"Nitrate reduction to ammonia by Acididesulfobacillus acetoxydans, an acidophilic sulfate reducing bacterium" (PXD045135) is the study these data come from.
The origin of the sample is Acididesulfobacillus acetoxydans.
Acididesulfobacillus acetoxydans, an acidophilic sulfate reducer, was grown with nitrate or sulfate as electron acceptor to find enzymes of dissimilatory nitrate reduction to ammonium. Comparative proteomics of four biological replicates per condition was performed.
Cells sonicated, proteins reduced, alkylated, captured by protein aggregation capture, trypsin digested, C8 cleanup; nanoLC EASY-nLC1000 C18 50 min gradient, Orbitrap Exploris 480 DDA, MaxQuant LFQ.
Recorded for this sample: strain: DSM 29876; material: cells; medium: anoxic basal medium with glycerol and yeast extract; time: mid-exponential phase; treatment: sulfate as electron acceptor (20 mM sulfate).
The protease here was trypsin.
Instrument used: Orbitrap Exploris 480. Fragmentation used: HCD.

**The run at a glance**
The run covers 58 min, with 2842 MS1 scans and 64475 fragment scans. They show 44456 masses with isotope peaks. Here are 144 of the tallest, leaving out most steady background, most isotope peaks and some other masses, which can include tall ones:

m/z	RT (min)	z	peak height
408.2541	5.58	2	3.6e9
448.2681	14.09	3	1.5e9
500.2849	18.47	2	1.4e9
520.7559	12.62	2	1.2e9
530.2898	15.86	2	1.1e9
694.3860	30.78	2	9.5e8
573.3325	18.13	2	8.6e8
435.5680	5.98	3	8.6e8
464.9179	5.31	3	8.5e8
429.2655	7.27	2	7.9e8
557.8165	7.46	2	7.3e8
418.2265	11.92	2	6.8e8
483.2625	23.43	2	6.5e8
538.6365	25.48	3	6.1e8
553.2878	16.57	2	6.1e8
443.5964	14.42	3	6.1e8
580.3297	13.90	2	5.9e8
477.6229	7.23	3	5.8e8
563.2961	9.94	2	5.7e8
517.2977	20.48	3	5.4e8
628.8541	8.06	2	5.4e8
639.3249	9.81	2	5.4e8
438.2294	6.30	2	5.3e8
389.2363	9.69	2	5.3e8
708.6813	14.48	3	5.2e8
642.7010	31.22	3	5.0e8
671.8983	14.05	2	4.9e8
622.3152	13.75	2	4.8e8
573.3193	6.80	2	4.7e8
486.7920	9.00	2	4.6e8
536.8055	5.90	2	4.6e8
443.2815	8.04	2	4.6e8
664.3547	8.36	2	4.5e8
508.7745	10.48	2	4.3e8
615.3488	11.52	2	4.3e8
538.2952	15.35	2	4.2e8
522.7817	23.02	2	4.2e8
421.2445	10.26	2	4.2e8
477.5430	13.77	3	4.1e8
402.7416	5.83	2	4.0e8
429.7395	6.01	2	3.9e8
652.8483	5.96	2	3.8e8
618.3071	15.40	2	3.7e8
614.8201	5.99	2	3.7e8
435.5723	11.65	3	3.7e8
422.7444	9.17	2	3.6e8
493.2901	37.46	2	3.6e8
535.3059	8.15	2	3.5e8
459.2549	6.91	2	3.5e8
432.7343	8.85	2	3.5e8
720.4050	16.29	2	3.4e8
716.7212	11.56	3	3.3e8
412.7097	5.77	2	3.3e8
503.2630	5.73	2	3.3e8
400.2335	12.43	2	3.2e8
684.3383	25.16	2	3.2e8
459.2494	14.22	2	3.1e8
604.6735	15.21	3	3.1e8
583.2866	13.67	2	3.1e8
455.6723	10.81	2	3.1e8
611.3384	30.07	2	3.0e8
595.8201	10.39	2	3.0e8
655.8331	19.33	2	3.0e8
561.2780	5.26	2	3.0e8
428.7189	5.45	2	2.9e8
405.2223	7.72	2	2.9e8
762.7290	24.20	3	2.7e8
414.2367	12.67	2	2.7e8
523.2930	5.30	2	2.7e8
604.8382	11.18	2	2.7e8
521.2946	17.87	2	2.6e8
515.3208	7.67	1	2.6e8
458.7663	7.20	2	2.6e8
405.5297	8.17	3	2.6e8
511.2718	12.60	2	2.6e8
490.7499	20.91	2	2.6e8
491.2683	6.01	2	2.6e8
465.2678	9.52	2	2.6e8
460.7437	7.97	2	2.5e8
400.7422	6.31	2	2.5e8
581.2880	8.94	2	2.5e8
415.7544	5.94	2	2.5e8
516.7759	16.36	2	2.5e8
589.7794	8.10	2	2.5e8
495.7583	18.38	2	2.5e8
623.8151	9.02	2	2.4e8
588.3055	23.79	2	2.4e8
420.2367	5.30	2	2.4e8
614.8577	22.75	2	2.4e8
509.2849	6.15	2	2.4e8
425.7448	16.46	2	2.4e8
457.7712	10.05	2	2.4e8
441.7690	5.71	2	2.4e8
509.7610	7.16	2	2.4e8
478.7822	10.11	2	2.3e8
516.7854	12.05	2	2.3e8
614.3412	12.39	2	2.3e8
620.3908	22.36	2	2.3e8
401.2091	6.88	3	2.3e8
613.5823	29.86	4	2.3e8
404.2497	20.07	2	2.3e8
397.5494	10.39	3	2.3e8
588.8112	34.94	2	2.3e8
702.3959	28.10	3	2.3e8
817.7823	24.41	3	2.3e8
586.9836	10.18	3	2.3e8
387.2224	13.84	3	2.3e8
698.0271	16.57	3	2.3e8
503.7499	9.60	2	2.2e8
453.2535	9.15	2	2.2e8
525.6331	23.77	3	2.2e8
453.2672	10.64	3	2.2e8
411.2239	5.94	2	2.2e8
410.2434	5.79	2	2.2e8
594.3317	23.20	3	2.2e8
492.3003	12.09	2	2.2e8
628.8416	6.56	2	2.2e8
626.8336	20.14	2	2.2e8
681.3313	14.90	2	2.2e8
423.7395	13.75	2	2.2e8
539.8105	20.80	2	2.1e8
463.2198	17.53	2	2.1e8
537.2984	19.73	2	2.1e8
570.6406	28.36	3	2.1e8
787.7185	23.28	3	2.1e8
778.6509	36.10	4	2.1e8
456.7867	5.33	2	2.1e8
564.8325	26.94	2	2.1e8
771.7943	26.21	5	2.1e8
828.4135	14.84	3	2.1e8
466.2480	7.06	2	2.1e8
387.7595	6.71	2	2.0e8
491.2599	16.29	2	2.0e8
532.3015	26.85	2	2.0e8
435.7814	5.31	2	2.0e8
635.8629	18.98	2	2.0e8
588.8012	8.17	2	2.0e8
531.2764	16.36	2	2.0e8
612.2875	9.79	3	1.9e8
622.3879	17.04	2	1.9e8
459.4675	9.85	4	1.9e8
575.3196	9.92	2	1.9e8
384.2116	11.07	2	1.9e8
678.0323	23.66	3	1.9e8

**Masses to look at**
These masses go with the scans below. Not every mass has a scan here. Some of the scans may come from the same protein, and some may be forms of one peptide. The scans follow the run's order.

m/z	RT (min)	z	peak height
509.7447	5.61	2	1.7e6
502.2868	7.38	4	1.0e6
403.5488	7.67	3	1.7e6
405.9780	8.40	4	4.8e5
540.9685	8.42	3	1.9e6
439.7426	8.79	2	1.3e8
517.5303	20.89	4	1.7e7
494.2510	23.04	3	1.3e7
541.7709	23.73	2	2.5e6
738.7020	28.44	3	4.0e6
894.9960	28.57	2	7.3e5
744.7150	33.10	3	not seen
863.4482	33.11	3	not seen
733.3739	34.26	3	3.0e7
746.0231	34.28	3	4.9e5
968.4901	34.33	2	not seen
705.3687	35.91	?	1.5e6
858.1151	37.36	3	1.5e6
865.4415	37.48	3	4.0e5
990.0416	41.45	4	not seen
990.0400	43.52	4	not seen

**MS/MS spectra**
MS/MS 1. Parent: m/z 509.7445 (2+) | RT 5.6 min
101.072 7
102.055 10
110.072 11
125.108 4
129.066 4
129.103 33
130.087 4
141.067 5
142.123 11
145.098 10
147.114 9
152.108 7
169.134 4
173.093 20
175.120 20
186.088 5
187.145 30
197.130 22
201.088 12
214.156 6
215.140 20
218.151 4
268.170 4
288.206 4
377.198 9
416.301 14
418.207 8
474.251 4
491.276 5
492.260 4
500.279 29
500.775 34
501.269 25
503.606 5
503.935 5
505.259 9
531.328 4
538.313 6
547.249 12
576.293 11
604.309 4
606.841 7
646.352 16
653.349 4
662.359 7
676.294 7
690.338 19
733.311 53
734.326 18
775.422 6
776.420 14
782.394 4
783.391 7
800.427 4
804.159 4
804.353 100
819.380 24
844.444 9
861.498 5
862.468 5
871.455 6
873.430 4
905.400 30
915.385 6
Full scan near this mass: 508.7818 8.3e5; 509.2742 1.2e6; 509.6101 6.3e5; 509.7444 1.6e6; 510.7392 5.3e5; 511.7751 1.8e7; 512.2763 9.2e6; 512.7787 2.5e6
Top candidate: LTAGEENER, 0.99
Source protein: Phosphoenolpyruvate-protein phosphotransferase (DEACI_3834, A0A8S0X198)
Interpreted peaks:
175.120: y1
418.207: y3
547.249: y4
676.294: y5
733.311: y6
804.353: y7
905.400: y8
215.140: b2
197.130: b2-H2O
268.170: b3-H2O
187.145: a2
102.055: imm E
Apparently also in the isolation window: AEENAQAMR (2+, m/z 510.23): b2 201.088, y3 377.198, y4 505.259, y5 576.293, y6 690.338, y7 819.380

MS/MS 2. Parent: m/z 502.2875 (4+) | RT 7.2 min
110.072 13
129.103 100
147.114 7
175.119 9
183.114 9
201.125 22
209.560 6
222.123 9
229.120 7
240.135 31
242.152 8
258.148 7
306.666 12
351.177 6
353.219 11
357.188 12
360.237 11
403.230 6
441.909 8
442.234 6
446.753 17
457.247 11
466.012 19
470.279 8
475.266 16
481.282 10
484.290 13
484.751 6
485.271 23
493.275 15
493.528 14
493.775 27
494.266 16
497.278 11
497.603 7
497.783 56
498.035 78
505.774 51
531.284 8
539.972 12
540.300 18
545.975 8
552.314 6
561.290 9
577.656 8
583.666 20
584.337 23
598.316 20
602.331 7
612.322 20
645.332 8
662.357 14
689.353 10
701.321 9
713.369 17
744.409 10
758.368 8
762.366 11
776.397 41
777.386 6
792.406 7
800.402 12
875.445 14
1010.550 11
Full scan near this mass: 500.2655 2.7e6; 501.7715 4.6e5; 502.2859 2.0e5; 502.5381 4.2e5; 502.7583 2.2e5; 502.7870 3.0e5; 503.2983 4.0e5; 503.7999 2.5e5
Top candidate: EKLQALKGQPTVTHDGRK, 0.99
Source protein: Phosphoenolpyruvate-protein phosphotransferase (DEACI_3834, A0A8S0X198)
Interpreted peaks:
147.114: y1
360.237: y3
475.266: y4
612.322: y5
306.666: y5++
713.369: y6
357.188: y6++
457.247: y8++
1010.550: y9
505.774: y9++
598.316: y11++
662.357: y12++
441.909: y12+++
545.975: y15+++
583.666: y16+++
258.148: b2
129.103: y1-H2O
561.290: y10-NH3++
240.135: b2-H2O
353.219: b3-H2O
481.282: b4-H2O
552.314: b5-H2O
497.783: prec-H2O++++
498.035: prec-NH3++++
183.114: internal TV-H2O
201.125: internal TV
242.152: internal LQ
110.072: imm H

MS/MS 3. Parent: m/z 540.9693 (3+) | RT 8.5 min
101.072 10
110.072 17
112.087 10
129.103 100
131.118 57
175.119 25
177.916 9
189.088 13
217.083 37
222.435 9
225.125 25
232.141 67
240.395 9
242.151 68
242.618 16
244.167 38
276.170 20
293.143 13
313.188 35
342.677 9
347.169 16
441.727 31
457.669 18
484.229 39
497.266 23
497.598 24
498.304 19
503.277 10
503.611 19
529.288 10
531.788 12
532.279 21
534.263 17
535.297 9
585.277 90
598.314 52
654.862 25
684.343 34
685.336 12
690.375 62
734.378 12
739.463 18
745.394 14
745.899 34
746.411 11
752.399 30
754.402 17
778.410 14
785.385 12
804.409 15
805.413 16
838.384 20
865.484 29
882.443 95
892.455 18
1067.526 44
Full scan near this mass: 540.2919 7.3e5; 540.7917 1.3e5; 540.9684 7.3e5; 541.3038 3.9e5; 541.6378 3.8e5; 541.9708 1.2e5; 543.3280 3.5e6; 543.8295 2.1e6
Top candidate: LQALKGQPTVTHDGR, 0.99
Source protein: Phosphoenolpyruvate-protein phosphotransferase (DEACI_3834, A0A8S0X198)
Interpreted peaks:
175.119: y1
232.141: y2
347.169: y3
484.229: y4
242.618: y4++
585.277: y5
293.143: y5++
684.343: y6
342.677: y6++
785.385: y7
882.443: y8
441.727: y8++
1067.526: y10
534.263: y10++
598.314: y11++
654.862: y12++
690.375: y13++
754.402: y14++
242.151: b2
313.188: b3
745.394: y14-H2O++
745.899: y14-NH3++
225.125: b2-NH3
535.297: prec-NH3+++
101.072: imm Q
110.072: imm H
112.087: imm R-NH3

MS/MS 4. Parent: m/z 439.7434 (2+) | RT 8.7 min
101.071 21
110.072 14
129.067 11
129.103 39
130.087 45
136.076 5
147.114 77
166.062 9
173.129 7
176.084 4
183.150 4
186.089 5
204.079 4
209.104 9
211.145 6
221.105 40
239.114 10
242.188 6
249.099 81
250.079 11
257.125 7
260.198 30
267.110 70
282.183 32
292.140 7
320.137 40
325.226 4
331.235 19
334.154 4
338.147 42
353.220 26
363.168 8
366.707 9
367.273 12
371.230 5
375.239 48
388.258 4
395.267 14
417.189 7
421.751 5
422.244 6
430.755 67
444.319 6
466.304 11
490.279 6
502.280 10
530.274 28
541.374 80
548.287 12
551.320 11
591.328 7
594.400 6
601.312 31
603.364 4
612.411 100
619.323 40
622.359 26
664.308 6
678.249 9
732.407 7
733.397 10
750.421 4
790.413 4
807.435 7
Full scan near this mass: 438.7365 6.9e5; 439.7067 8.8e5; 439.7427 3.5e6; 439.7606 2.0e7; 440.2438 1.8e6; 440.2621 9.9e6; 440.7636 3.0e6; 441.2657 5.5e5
Top candidate: AGQAYQIK, 0.99
Source protein: Pyridoxal 5'-phosphate synthase (DEACI_2119, A0A8S0X1T7)
Interpreted peaks:
147.114: y1
260.198: y2
388.258: y3
551.320: y4
622.359: y5
750.421: y6
807.435: y7
129.067: b2
257.125: b3
129.103: y1-H2O
130.087: y1-NH3
242.188: y2-H2O
371.230: y3-NH3
733.397: y6-NH3
790.413: y7-NH3
239.114: b3-H2O
101.071: a2
363.168: internal QAY
136.076: imm Y
Apparently also in the isolation window: EHAPLAIK (2+, m/z 439.76): b2 267.110, y3 331.235, b3 338.147, y4 444.319, y5 541.374, b5 548.287, y6 612.411, b6 619.323, b7 732.407

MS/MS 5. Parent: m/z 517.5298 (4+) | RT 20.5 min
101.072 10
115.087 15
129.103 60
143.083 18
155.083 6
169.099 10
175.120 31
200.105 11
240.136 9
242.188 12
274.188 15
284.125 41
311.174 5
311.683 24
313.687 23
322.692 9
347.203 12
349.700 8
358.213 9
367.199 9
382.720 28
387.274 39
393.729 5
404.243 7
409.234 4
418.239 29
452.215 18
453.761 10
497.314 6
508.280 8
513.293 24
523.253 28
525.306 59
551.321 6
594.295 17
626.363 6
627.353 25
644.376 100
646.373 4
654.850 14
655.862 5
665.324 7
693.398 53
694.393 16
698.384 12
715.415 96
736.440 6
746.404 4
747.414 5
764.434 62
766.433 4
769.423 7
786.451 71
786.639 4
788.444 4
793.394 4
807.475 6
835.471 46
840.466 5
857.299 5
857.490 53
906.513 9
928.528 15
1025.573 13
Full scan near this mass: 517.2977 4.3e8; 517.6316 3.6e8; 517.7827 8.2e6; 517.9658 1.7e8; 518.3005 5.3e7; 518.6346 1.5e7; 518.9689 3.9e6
Top candidate: no peptide assigned
A peptide near this m/z would explain some peaks: KIPGEPAAAAQELVR (3+, m/z 517.30): y1 175.120, b2 242.188, y2 274.188, y3 387.274, b5 525.306, y5 644.376, b7 693.398, y6 715.415, b8 764.434, y7 786.451, b9 835.471, y8 857.490, y10 1025.573

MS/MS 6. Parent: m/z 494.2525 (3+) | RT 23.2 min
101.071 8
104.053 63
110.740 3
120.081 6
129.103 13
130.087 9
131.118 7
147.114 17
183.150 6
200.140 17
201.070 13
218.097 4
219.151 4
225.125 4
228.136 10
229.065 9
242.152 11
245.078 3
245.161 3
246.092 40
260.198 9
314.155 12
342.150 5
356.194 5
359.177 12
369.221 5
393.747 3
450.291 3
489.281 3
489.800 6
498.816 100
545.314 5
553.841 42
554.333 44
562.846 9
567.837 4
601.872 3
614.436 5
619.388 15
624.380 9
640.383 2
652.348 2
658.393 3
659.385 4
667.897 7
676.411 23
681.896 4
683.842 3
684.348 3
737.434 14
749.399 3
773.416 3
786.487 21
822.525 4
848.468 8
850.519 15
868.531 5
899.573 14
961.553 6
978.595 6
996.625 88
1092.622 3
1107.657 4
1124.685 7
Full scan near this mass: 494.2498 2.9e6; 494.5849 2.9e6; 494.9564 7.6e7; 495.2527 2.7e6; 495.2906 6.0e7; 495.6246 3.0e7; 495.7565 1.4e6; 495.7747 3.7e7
Top candidate: VFDEAETWVKEK, 0.60
Source protein: Pyridoxal 5'-phosphate synthase (DEACI_2119, A0A8S0X1T7), if the peptide is right
Interpreted peaks:
147.114: y1
129.103: y1-H2O
130.087: y1-NH3
773.416: y6-NH3
219.151: a2
120.081: imm F
Apparently also in the isolation window: MNIQPLGDRVVIK (3+, m/z 494.96): b2 246.092, y2 260.198, b3 359.177, y5 614.436, y7 786.487, y8 899.573, y9 996.625, y10 1124.685

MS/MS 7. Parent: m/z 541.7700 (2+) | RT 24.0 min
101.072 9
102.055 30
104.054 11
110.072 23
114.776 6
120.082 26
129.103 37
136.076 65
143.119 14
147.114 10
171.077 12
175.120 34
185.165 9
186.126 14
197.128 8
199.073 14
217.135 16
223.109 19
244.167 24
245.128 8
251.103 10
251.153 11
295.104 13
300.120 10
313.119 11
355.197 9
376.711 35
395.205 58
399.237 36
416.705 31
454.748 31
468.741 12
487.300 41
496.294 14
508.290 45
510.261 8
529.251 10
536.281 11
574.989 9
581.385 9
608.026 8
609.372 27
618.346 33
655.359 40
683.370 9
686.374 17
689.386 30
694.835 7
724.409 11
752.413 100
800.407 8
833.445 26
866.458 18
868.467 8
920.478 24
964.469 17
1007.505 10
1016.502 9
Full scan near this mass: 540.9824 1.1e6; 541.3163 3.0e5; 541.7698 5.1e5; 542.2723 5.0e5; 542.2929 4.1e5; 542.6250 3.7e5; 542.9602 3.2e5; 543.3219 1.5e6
Top candidate: ESNPFLGYR, 0.99
Source protein: Phosphoenolpyruvate-protein phosphotransferase (DEACI_3834, A0A8S0X198)
Interpreted peaks:
175.120: y1
395.205: y3
508.290: y4
655.359: y5
752.413: y6
376.711: y6++
866.458: y7
199.073: b2-H2O
313.119: b3-H2O
102.055: a1
217.135: internal PF-CO
245.128: internal PF
120.082: imm F
136.076: imm Y

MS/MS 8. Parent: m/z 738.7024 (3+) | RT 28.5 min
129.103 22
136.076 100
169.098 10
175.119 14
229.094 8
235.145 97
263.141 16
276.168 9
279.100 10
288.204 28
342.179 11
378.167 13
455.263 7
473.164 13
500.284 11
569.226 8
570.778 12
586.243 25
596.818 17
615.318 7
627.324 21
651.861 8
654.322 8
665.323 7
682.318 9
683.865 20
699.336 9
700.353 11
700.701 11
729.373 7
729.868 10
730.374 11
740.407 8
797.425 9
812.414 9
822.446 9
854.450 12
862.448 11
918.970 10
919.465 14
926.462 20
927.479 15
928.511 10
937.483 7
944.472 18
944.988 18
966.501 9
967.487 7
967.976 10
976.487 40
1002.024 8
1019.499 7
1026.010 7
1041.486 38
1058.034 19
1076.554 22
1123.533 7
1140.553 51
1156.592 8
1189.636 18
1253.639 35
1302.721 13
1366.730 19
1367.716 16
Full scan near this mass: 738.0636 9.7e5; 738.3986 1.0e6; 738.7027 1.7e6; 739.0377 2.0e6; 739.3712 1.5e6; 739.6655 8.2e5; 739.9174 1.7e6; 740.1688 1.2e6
Top candidate: VYDENNLLIVDNFM[Oxidation]NKTR, 0.99
Source protein: Pyridoxal 5'-phosphate synthase (DEACI_2119, A0A8S0X1T7)
Interpreted peaks:
175.119: y1
276.168: y2
812.414: y6
926.462: y7
1041.486: y8
1140.553: y9
570.778: y9++
1253.639: y10
627.324: y10++
1366.730: y11
683.865: y11++
740.407: y12++
797.425: y13++
854.450: y14++
918.970: y15++
976.487: y16++
263.141: b2
378.167: b3
1076.554: y9-CH4SO
1123.533: y9-NH3
1189.636: y10-CH4SO
1302.721: y11-CH4SO
651.861: y11-CH4SO++
822.446: y14-CH4SO++
967.487: y16-H2O++
967.976: y16-NH3++
1156.592: b10-NH3
235.145: a2
229.094: internal NN
279.100: internal YD
342.179: internal NNL
455.263: internal NNLL
473.164: internal DENN
136.076: imm Y
919.465: y15++ 13C

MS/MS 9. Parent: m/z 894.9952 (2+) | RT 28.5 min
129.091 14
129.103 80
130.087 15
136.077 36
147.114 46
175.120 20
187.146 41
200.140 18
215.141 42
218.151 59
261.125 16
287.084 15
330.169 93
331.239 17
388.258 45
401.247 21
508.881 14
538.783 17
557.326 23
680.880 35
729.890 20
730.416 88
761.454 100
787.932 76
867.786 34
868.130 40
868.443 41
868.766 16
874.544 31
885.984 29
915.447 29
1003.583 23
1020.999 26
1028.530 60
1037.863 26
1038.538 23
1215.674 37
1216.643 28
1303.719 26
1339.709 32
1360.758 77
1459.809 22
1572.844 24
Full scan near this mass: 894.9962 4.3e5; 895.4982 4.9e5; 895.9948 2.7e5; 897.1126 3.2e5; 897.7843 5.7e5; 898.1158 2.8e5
Top candidate: TLDVGGDKELPYLGLAK, 0.99
Source protein: Phosphoenolpyruvate-protein phosphotransferase (DEACI_3834, A0A8S0X198)
Interpreted peaks:
147.114: y1
218.151: y2
331.239: y3
388.258: y4
761.454: y7
874.544: y8
1003.583: y9
1303.719: y12
1360.758: y13
680.880: y13++
1459.809: y14
730.416: y14++
787.932: y15++
215.141: b2
330.169: b3
915.447: b9
1028.530: b10
729.890: b14++
129.103: y1-H2O
130.087: y1-NH3
200.140: y2-H2O
187.146: a2
885.984: prec-H2O++
261.125: internal PY
136.077: imm Y

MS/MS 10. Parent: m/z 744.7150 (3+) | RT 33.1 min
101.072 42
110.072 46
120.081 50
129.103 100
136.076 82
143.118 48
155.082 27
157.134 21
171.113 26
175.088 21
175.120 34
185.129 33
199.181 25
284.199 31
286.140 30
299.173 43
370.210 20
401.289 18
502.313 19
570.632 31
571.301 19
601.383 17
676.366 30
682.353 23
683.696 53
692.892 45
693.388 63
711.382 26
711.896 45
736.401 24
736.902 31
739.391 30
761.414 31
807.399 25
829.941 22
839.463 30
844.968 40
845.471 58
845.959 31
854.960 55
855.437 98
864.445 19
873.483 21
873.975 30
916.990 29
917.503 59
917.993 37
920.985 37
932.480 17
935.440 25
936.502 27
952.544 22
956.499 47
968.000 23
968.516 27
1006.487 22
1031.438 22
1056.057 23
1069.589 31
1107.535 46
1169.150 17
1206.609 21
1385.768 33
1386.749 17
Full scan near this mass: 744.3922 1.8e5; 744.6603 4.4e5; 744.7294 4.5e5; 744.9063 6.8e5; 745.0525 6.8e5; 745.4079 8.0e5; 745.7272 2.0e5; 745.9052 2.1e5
Top candidate: AVQAFDESPFATTTHLDLIR, 0.90
Source protein: Superfamilies 1 and 2 helicase C-terminal domain protein (DEACI_1657, A0A8S0WN38)
Interpreted peaks:
175.120: y1
401.289: y3
692.892: y12++
736.401: y13++
171.113: b2
299.173: b3
370.210: b4
143.118: a2
101.072: imm Q
110.072: imm H
120.081: imm F
693.388: y12++ 13C
736.902: y13++ 13C

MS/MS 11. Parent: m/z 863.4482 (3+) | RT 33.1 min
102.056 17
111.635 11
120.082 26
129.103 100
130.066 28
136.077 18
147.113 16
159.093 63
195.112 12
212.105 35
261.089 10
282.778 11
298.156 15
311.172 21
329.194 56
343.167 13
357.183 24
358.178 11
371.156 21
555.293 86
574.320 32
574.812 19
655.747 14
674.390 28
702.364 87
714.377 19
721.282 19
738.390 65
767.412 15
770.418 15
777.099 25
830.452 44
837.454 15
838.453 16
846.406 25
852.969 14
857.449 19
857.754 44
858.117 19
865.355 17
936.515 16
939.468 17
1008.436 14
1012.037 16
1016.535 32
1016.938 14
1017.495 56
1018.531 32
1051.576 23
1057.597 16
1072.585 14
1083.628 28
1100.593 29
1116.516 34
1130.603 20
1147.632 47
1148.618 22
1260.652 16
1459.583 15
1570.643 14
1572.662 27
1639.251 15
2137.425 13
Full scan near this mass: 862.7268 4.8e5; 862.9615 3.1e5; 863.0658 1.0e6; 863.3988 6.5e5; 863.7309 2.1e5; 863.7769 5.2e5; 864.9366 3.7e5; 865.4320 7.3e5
Top candidate: QEVFPIATANPDGTPNVVPM[Oxidation]TFVK, 0.90
Source protein: Pyridoxal 5'-phosphate synthase (DEACI_2119, A0A8S0X1T7)
Interpreted peaks:
147.113: y1
738.390: y6
837.454: y7
936.515: y8
1147.632: y10
574.320: y10++
357.183: b3
714.377: b6
129.103: y1-H2O
674.390: y6-CH4SO
1083.628: y10-CH4SO
1130.603: y10-NH3
767.412: b7-H2O
857.449: prec-H2O+++
857.754: prec-NH3+++
311.172: internal PNV
371.156: internal PDGT
102.056: imm E
120.082: imm F

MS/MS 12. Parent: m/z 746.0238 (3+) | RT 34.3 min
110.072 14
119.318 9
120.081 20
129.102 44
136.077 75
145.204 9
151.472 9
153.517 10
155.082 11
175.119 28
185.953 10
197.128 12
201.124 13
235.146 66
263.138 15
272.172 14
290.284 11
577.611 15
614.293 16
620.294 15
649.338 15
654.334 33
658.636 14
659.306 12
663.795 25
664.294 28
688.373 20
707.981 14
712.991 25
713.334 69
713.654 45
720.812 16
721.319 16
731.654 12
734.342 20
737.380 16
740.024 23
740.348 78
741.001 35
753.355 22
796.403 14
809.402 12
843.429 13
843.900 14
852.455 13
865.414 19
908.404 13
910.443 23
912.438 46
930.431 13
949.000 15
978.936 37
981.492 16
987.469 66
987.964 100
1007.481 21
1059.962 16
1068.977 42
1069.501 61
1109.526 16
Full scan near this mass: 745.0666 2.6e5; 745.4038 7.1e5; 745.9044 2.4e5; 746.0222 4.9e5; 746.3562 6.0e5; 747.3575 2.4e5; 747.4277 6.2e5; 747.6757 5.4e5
Top candidate: VYDENNLLIVDNFMNKTR and a calcium ion in place of two protons (+37.947 Da), position not fixed by the fragments, 0.40
Source protein: Pyridoxal 5'-phosphate synthase (DEACI_2119, A0A8S0X1T7), if the peptide is right
Interpreted peaks:
175.119: y1
649.338: y5
796.403: y6
910.443: y7
865.414: y14++
620.294: y15+++
987.469: y16++
658.636: y16+++
1068.977: y17++
712.991: y17+++
263.138: b2
978.936: y16-NH3++
1059.962: y17-H2O++
235.146: a2
740.024: prec-H2O+++
740.348: prec-NH3+++
120.081: imm F
136.077: imm Y
987.964: y16++ 13C

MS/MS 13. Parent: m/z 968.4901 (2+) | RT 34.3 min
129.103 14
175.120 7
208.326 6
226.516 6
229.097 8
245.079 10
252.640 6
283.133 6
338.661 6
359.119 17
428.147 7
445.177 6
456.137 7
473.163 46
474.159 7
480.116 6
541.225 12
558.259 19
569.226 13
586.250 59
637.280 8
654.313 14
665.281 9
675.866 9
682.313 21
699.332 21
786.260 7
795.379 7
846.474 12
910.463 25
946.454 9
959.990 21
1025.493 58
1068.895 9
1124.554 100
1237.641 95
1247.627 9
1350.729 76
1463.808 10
Top candidate: DENNLLIVDNFMNKTR, 0.99
Source protein: Pyridoxal 5'-phosphate synthase (DEACI_2119, A0A8S0X1T7)
Interpreted peaks:
175.120: y1
910.463: y7
1025.493: y8
1124.554: y9
1237.641: y10
1350.729: y11
675.866: y11++
1463.808: y12
245.079: b2
359.119: b3
473.163: b4
586.250: b5
699.332: b6
456.137: b4-NH3
569.226: b5-NH3
682.313: b6-NH3
795.379: b7-NH3

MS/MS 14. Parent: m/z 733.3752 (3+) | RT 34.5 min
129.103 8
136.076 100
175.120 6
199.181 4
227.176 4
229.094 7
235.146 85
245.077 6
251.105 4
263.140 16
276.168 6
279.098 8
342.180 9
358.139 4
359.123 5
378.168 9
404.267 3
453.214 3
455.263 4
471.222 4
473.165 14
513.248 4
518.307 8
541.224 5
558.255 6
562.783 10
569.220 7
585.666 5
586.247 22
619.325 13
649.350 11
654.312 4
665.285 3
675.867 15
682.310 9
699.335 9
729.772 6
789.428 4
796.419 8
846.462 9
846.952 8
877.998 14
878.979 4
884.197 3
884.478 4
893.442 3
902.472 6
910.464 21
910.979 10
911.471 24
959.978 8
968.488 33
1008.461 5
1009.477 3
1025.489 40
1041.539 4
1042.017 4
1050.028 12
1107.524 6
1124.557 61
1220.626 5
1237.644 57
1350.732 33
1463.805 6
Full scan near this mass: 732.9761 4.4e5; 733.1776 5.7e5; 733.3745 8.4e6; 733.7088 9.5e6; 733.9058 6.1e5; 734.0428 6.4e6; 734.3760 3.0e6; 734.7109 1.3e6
Compared with scan 8, the neutral mass is about 15.98 Da lighter. Shared peaks include scan 8's b2, b3, y1 and y2. Moved by the same mass, divided by the ion's charge: that scan's y6 to 796.419, y7 to 910.464, y8 to 1025.489, y9 to 1124.557, y9++ to 562.783.
Top candidate: VYDENNLLIVDNFMNKTR, 0.99
Source protein: Pyridoxal 5'-phosphate synthase (DEACI_2119, A0A8S0X1T7)
Interpreted peaks:
175.120: y1
276.168: y2
404.267: y3
518.307: y4
649.350: y5
796.419: y6
910.464: y7
1025.489: y8
513.248: y8++
1124.557: y9
562.783: y9++
1237.644: y10
619.325: y10++
1350.732: y11
675.867: y11++
1463.805: y12
789.428: y13++
846.462: y14++
910.979: y15++
968.488: y16++
1050.028: y17++
263.140: b2
378.168: b3
893.442: y7-NH3
1008.461: y8-NH3
1107.524: y9-NH3
1220.626: y10-NH3
959.978: y16-NH3++
235.146: a2
199.181: internal LL-CO
227.176: internal LL
229.094: internal NN
245.077: internal DE
251.105: internal YD-CO
279.098: internal YD
342.180: internal NNL
358.139: internal ENN
359.123: internal DEN
455.263: internal NNLL
471.222: internal ENNL
473.165: internal DENN
136.076: imm Y
911.471: y7 13C

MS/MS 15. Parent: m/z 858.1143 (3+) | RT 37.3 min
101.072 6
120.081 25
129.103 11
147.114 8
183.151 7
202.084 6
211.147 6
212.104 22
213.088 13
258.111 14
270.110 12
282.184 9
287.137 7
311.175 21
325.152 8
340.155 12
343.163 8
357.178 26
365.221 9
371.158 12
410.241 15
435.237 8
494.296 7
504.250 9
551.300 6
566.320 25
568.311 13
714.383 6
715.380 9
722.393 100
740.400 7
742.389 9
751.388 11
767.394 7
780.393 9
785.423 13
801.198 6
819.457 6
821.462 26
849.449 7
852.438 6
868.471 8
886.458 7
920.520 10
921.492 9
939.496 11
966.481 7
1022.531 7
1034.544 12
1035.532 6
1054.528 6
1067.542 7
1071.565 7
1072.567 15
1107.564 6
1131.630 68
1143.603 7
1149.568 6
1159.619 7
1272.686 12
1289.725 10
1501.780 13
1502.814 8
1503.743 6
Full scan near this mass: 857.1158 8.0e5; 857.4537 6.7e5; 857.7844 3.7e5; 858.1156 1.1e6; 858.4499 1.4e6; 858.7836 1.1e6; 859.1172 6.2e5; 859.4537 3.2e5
Relative to scan 11, the neutral mass is about 16.00 Da lighter. The peaks in common include that scan's b3, b6 and y1. Moved by the same mass, divided by the ion's charge: that scan's y6 to 722.393, y7 to 821.462, y8 to 920.520, y10 to 1131.630, y10++ to 566.320.
Top candidate: QEVFPIATANPDGTPNVVPMTFVK, 0.99
Source protein: Pyridoxal 5'-phosphate synthase (DEACI_2119, A0A8S0X1T7)
Interpreted peaks:
147.114: y1
494.296: y4
722.393: y6
821.462: y7
920.520: y8
1131.630: y10
566.320: y10++
1501.780: y14
751.388: y14++
258.111: b2
357.178: b3
504.250: b4
714.383: b6
785.423: b7
886.458: b8
1071.565: b10
129.103: y1-H2O
1272.686: y12-NH3
742.389: y14-H2O++
340.155: b3-NH3
868.471: b8-H2O
939.496: b9-H2O
1054.528: b10-NH3
101.072: a1
852.438: prec-NH3+++
183.151: internal PI-CO
211.147: internal PI
212.104: internal NP
213.088: internal PD
270.110: internal PDG
282.184: internal PIA
287.137: internal TAN
311.175: internal PNV
371.158: internal PDGT
410.241: internal PNVV
568.311: internal PIATAN
120.081: imm F

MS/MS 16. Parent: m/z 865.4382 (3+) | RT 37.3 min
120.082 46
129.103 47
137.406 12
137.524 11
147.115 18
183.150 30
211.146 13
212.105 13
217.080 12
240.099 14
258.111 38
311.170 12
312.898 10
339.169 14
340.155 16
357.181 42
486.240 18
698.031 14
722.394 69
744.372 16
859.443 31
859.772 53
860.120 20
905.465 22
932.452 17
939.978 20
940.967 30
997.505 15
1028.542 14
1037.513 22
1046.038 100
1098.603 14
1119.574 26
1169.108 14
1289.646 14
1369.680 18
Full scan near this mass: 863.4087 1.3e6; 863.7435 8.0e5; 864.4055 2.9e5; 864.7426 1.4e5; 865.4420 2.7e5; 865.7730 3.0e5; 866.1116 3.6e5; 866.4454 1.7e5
Top candidate: QEVFPIATANPDGTPNVVPMTFVK with a sodium ion in place of a proton (+21.982 Da) (unlocalised), 0.40
Source protein: Pyridoxal 5'-phosphate synthase (DEACI_2119, A0A8S0X1T7), if the peptide is right
Interpreted peaks:
147.115: y1
722.394: y6
905.465: y17++
940.967: y18++
997.505: y19++
1046.038: y20++
1119.574: y21++
1169.108: y22++
258.111: b2
357.181: b3
129.103: y1-H2O
932.452: y18-NH3++
1037.513: y20-NH3++
240.099: b2-H2O
339.169: b3-H2O
340.155: b3-NH3
486.240: b4-H2O
859.443: prec-H2O+++
859.772: prec-NH3+++
183.150: internal PI-CO
211.146: internal PI
212.105: internal NP
120.082: imm F

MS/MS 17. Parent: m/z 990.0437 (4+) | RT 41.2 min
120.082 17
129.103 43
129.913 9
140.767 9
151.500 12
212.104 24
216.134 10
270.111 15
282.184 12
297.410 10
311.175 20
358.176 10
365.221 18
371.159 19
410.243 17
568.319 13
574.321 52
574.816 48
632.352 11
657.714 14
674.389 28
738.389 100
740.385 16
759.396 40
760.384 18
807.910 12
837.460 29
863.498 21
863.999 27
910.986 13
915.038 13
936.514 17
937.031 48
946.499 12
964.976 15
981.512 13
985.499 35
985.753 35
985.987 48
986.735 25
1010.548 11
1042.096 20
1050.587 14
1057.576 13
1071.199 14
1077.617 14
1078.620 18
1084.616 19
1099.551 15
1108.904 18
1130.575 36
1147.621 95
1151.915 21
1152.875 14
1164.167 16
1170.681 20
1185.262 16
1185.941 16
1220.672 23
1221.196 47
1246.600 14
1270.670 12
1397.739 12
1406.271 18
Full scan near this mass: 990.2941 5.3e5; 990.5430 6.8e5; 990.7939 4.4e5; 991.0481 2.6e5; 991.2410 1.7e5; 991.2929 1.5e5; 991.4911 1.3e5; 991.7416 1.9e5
Compared with scan 11, the neutral mass is about 1368.82 Da heavier. Shared peaks include scan 11's y6, y7, y8, y10 and y10++.
Top candidate: SKLSTAVQELIAKQEVFPIATANPDGTPNVVPM[Oxidation]TFVK, 0.90
Source protein: Pyridoxal 5'-phosphate synthase (DEACI_2119, A0A8S0X1T7)
Interpreted peaks:
738.389: y6
837.460: y7
936.514: y8
1147.621: y10
574.321: y10++
759.396: y14++
216.134: b2
1057.576: b10
1170.681: b11
863.498: b16++
937.031: b17++
1042.096: b19++
1077.617: b20++
1220.672: b23++
129.103: y1-H2O
674.389: y6-CH4SO
807.910: y15-NH3++
985.499: y19-H2O++
985.987: y19-NH3++
212.104: internal NP
270.111: internal PDG
282.184: internal PIA
311.175: internal PNV
358.176: internal ATAN
371.159: internal PDGT
410.243: internal PNVV
120.082: imm F
863.999: b16++ 13C

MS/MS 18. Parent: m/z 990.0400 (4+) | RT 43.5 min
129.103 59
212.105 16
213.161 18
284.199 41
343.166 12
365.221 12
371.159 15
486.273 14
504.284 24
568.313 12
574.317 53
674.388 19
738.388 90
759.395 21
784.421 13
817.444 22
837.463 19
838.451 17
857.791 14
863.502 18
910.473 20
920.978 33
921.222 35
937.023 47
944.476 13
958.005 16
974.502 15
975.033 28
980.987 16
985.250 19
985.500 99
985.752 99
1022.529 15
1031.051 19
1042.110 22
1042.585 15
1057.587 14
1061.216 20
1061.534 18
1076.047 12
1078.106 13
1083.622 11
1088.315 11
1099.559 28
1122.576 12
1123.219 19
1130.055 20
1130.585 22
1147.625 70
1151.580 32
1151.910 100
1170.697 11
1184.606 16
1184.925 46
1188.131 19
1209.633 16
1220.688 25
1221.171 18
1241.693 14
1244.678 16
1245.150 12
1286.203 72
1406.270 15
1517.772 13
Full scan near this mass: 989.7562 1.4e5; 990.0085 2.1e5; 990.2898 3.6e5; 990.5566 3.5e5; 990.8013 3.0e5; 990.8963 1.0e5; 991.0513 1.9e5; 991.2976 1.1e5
Same precursor as scan 17, but 2 min later. Shared peaks include that scan's b17++, b19++, b23++, y6, y7, y10, y10++ and y14++.
Top candidate: SKLSTAVQELIAKQEVFPIATANPDGTPNVVPM[Oxidation]TFVK, 0.90
Source protein: Pyridoxal 5'-phosphate synthase (DEACI_2119, A0A8S0X1T7)
Interpreted peaks:
738.388: y6
837.463: y7
1147.625: y10
574.317: y10++
1517.772: y14
759.395: y14++
1057.587: b10
1170.697: b11
1241.693: b12
863.502: b16++
937.023: b17++
1042.110: b19++
1220.688: b23++
129.103: y1-H2O
674.388: y6-CH4SO
1083.622: y10-CH4SO
1130.585: y10-NH3
985.500: y19-H2O++
371.159: internal PDGT
568.313: internal PIATAN

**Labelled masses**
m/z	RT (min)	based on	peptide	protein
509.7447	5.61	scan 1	LTAGEENER	Phosphoenolpyruvate-protein phosphotransferase (A0A8S0X198)
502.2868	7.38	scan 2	EKLQALKGQPTVTHDGRK	Phosphoenolpyruvate-protein phosphotransferase (A0A8S0X198)
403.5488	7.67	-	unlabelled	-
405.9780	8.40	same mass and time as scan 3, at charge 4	LQALKGQPTVTHDGR	Phosphoenolpyruvate-protein phosphotransferase (A0A8S0X198)
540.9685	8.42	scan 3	LQALKGQPTVTHDGR	Phosphoenolpyruvate-protein phosphotransferase (A0A8S0X198)
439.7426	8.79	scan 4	AGQAYQIK	Pyridoxal 5'-phosphate synthase (A0A8S0X1T7)
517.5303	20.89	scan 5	unlabelled	-
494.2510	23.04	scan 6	VFDEAETWVKEK (uncertain)	Pyridoxal 5'-phosphate synthase (A0A8S0X1T7), if the peptide is right
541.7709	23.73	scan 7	ESNPFLGYR	Phosphoenolpyruvate-protein phosphotransferase (A0A8S0X198)
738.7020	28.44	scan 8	VYDENNLLIVDNFM[Oxidation]NKTR	Pyridoxal 5'-phosphate synthase (A0A8S0X1T7)
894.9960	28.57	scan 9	TLDVGGDKELPYLGLAK	Phosphoenolpyruvate-protein phosphotransferase (A0A8S0X198)
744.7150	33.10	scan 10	AVQAFDESPFATTTHLDLIR	Superfamilies 1 and 2 helicase C-terminal domain protein (A0A8S0WN38)
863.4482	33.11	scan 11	QEVFPIATANPDGTPNVVPM[Oxidation]TFVK	Pyridoxal 5'-phosphate synthase (A0A8S0X1T7)
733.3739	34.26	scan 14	VYDENNLLIVDNFMNKTR	Pyridoxal 5'-phosphate synthase (A0A8S0X1T7)
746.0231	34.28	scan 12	VYDENNLLIVDNFMNKTR + a calcium ion in place of two protons (+37.947 Da) (site open) (only a guess)	Pyridoxal 5'-phosphate synthase (A0A8S0X1T7), if the peptide is right
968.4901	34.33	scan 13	DENNLLIVDNFMNKTR	Pyridoxal 5'-phosphate synthase (A0A8S0X1T7)
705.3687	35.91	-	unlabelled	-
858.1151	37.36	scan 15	QEVFPIATANPDGTPNVVPMTFVK	Pyridoxal 5'-phosphate synthase (A0A8S0X1T7)
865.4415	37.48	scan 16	QEVFPIATANPDGTPNVVPMTFVK + a sodium ion in place of a proton (+21.982 Da) (site open) (only a guess)	Pyridoxal 5'-phosphate synthase (A0A8S0X1T7), if the peptide is right
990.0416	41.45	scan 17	SKLSTAVQELIAKQEVFPIATANPDGTPNVVPM[Oxidation]TFVK	Pyridoxal 5'-phosphate synthase (A0A8S0X1T7)
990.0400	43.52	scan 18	SKLSTAVQELIAKQEVFPIATANPDGTPNVVPM[Oxidation]TFVK	Pyridoxal 5'-phosphate synthase (A0A8S0X1T7)

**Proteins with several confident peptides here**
- Scans 1, 2, 3, 7 and 9: 5 peptides of Phosphoenolpyruvate-protein phosphotransferase (DEACI_3834, A0A8S0X198). These scans cover residues 31-39, 246-263 and 328-353 of its 563 residues.
- Scans 4, 8, 11, 13, 14, 15, 17 and 18: 5 peptides of Pyridoxal 5'-phosphate synthase (DEACI_2119, A0A8S0X1T7). These scans cover residues 2-56 and 74-81 of its 133 residues. Scans 6, 12 and 16 may belong here too.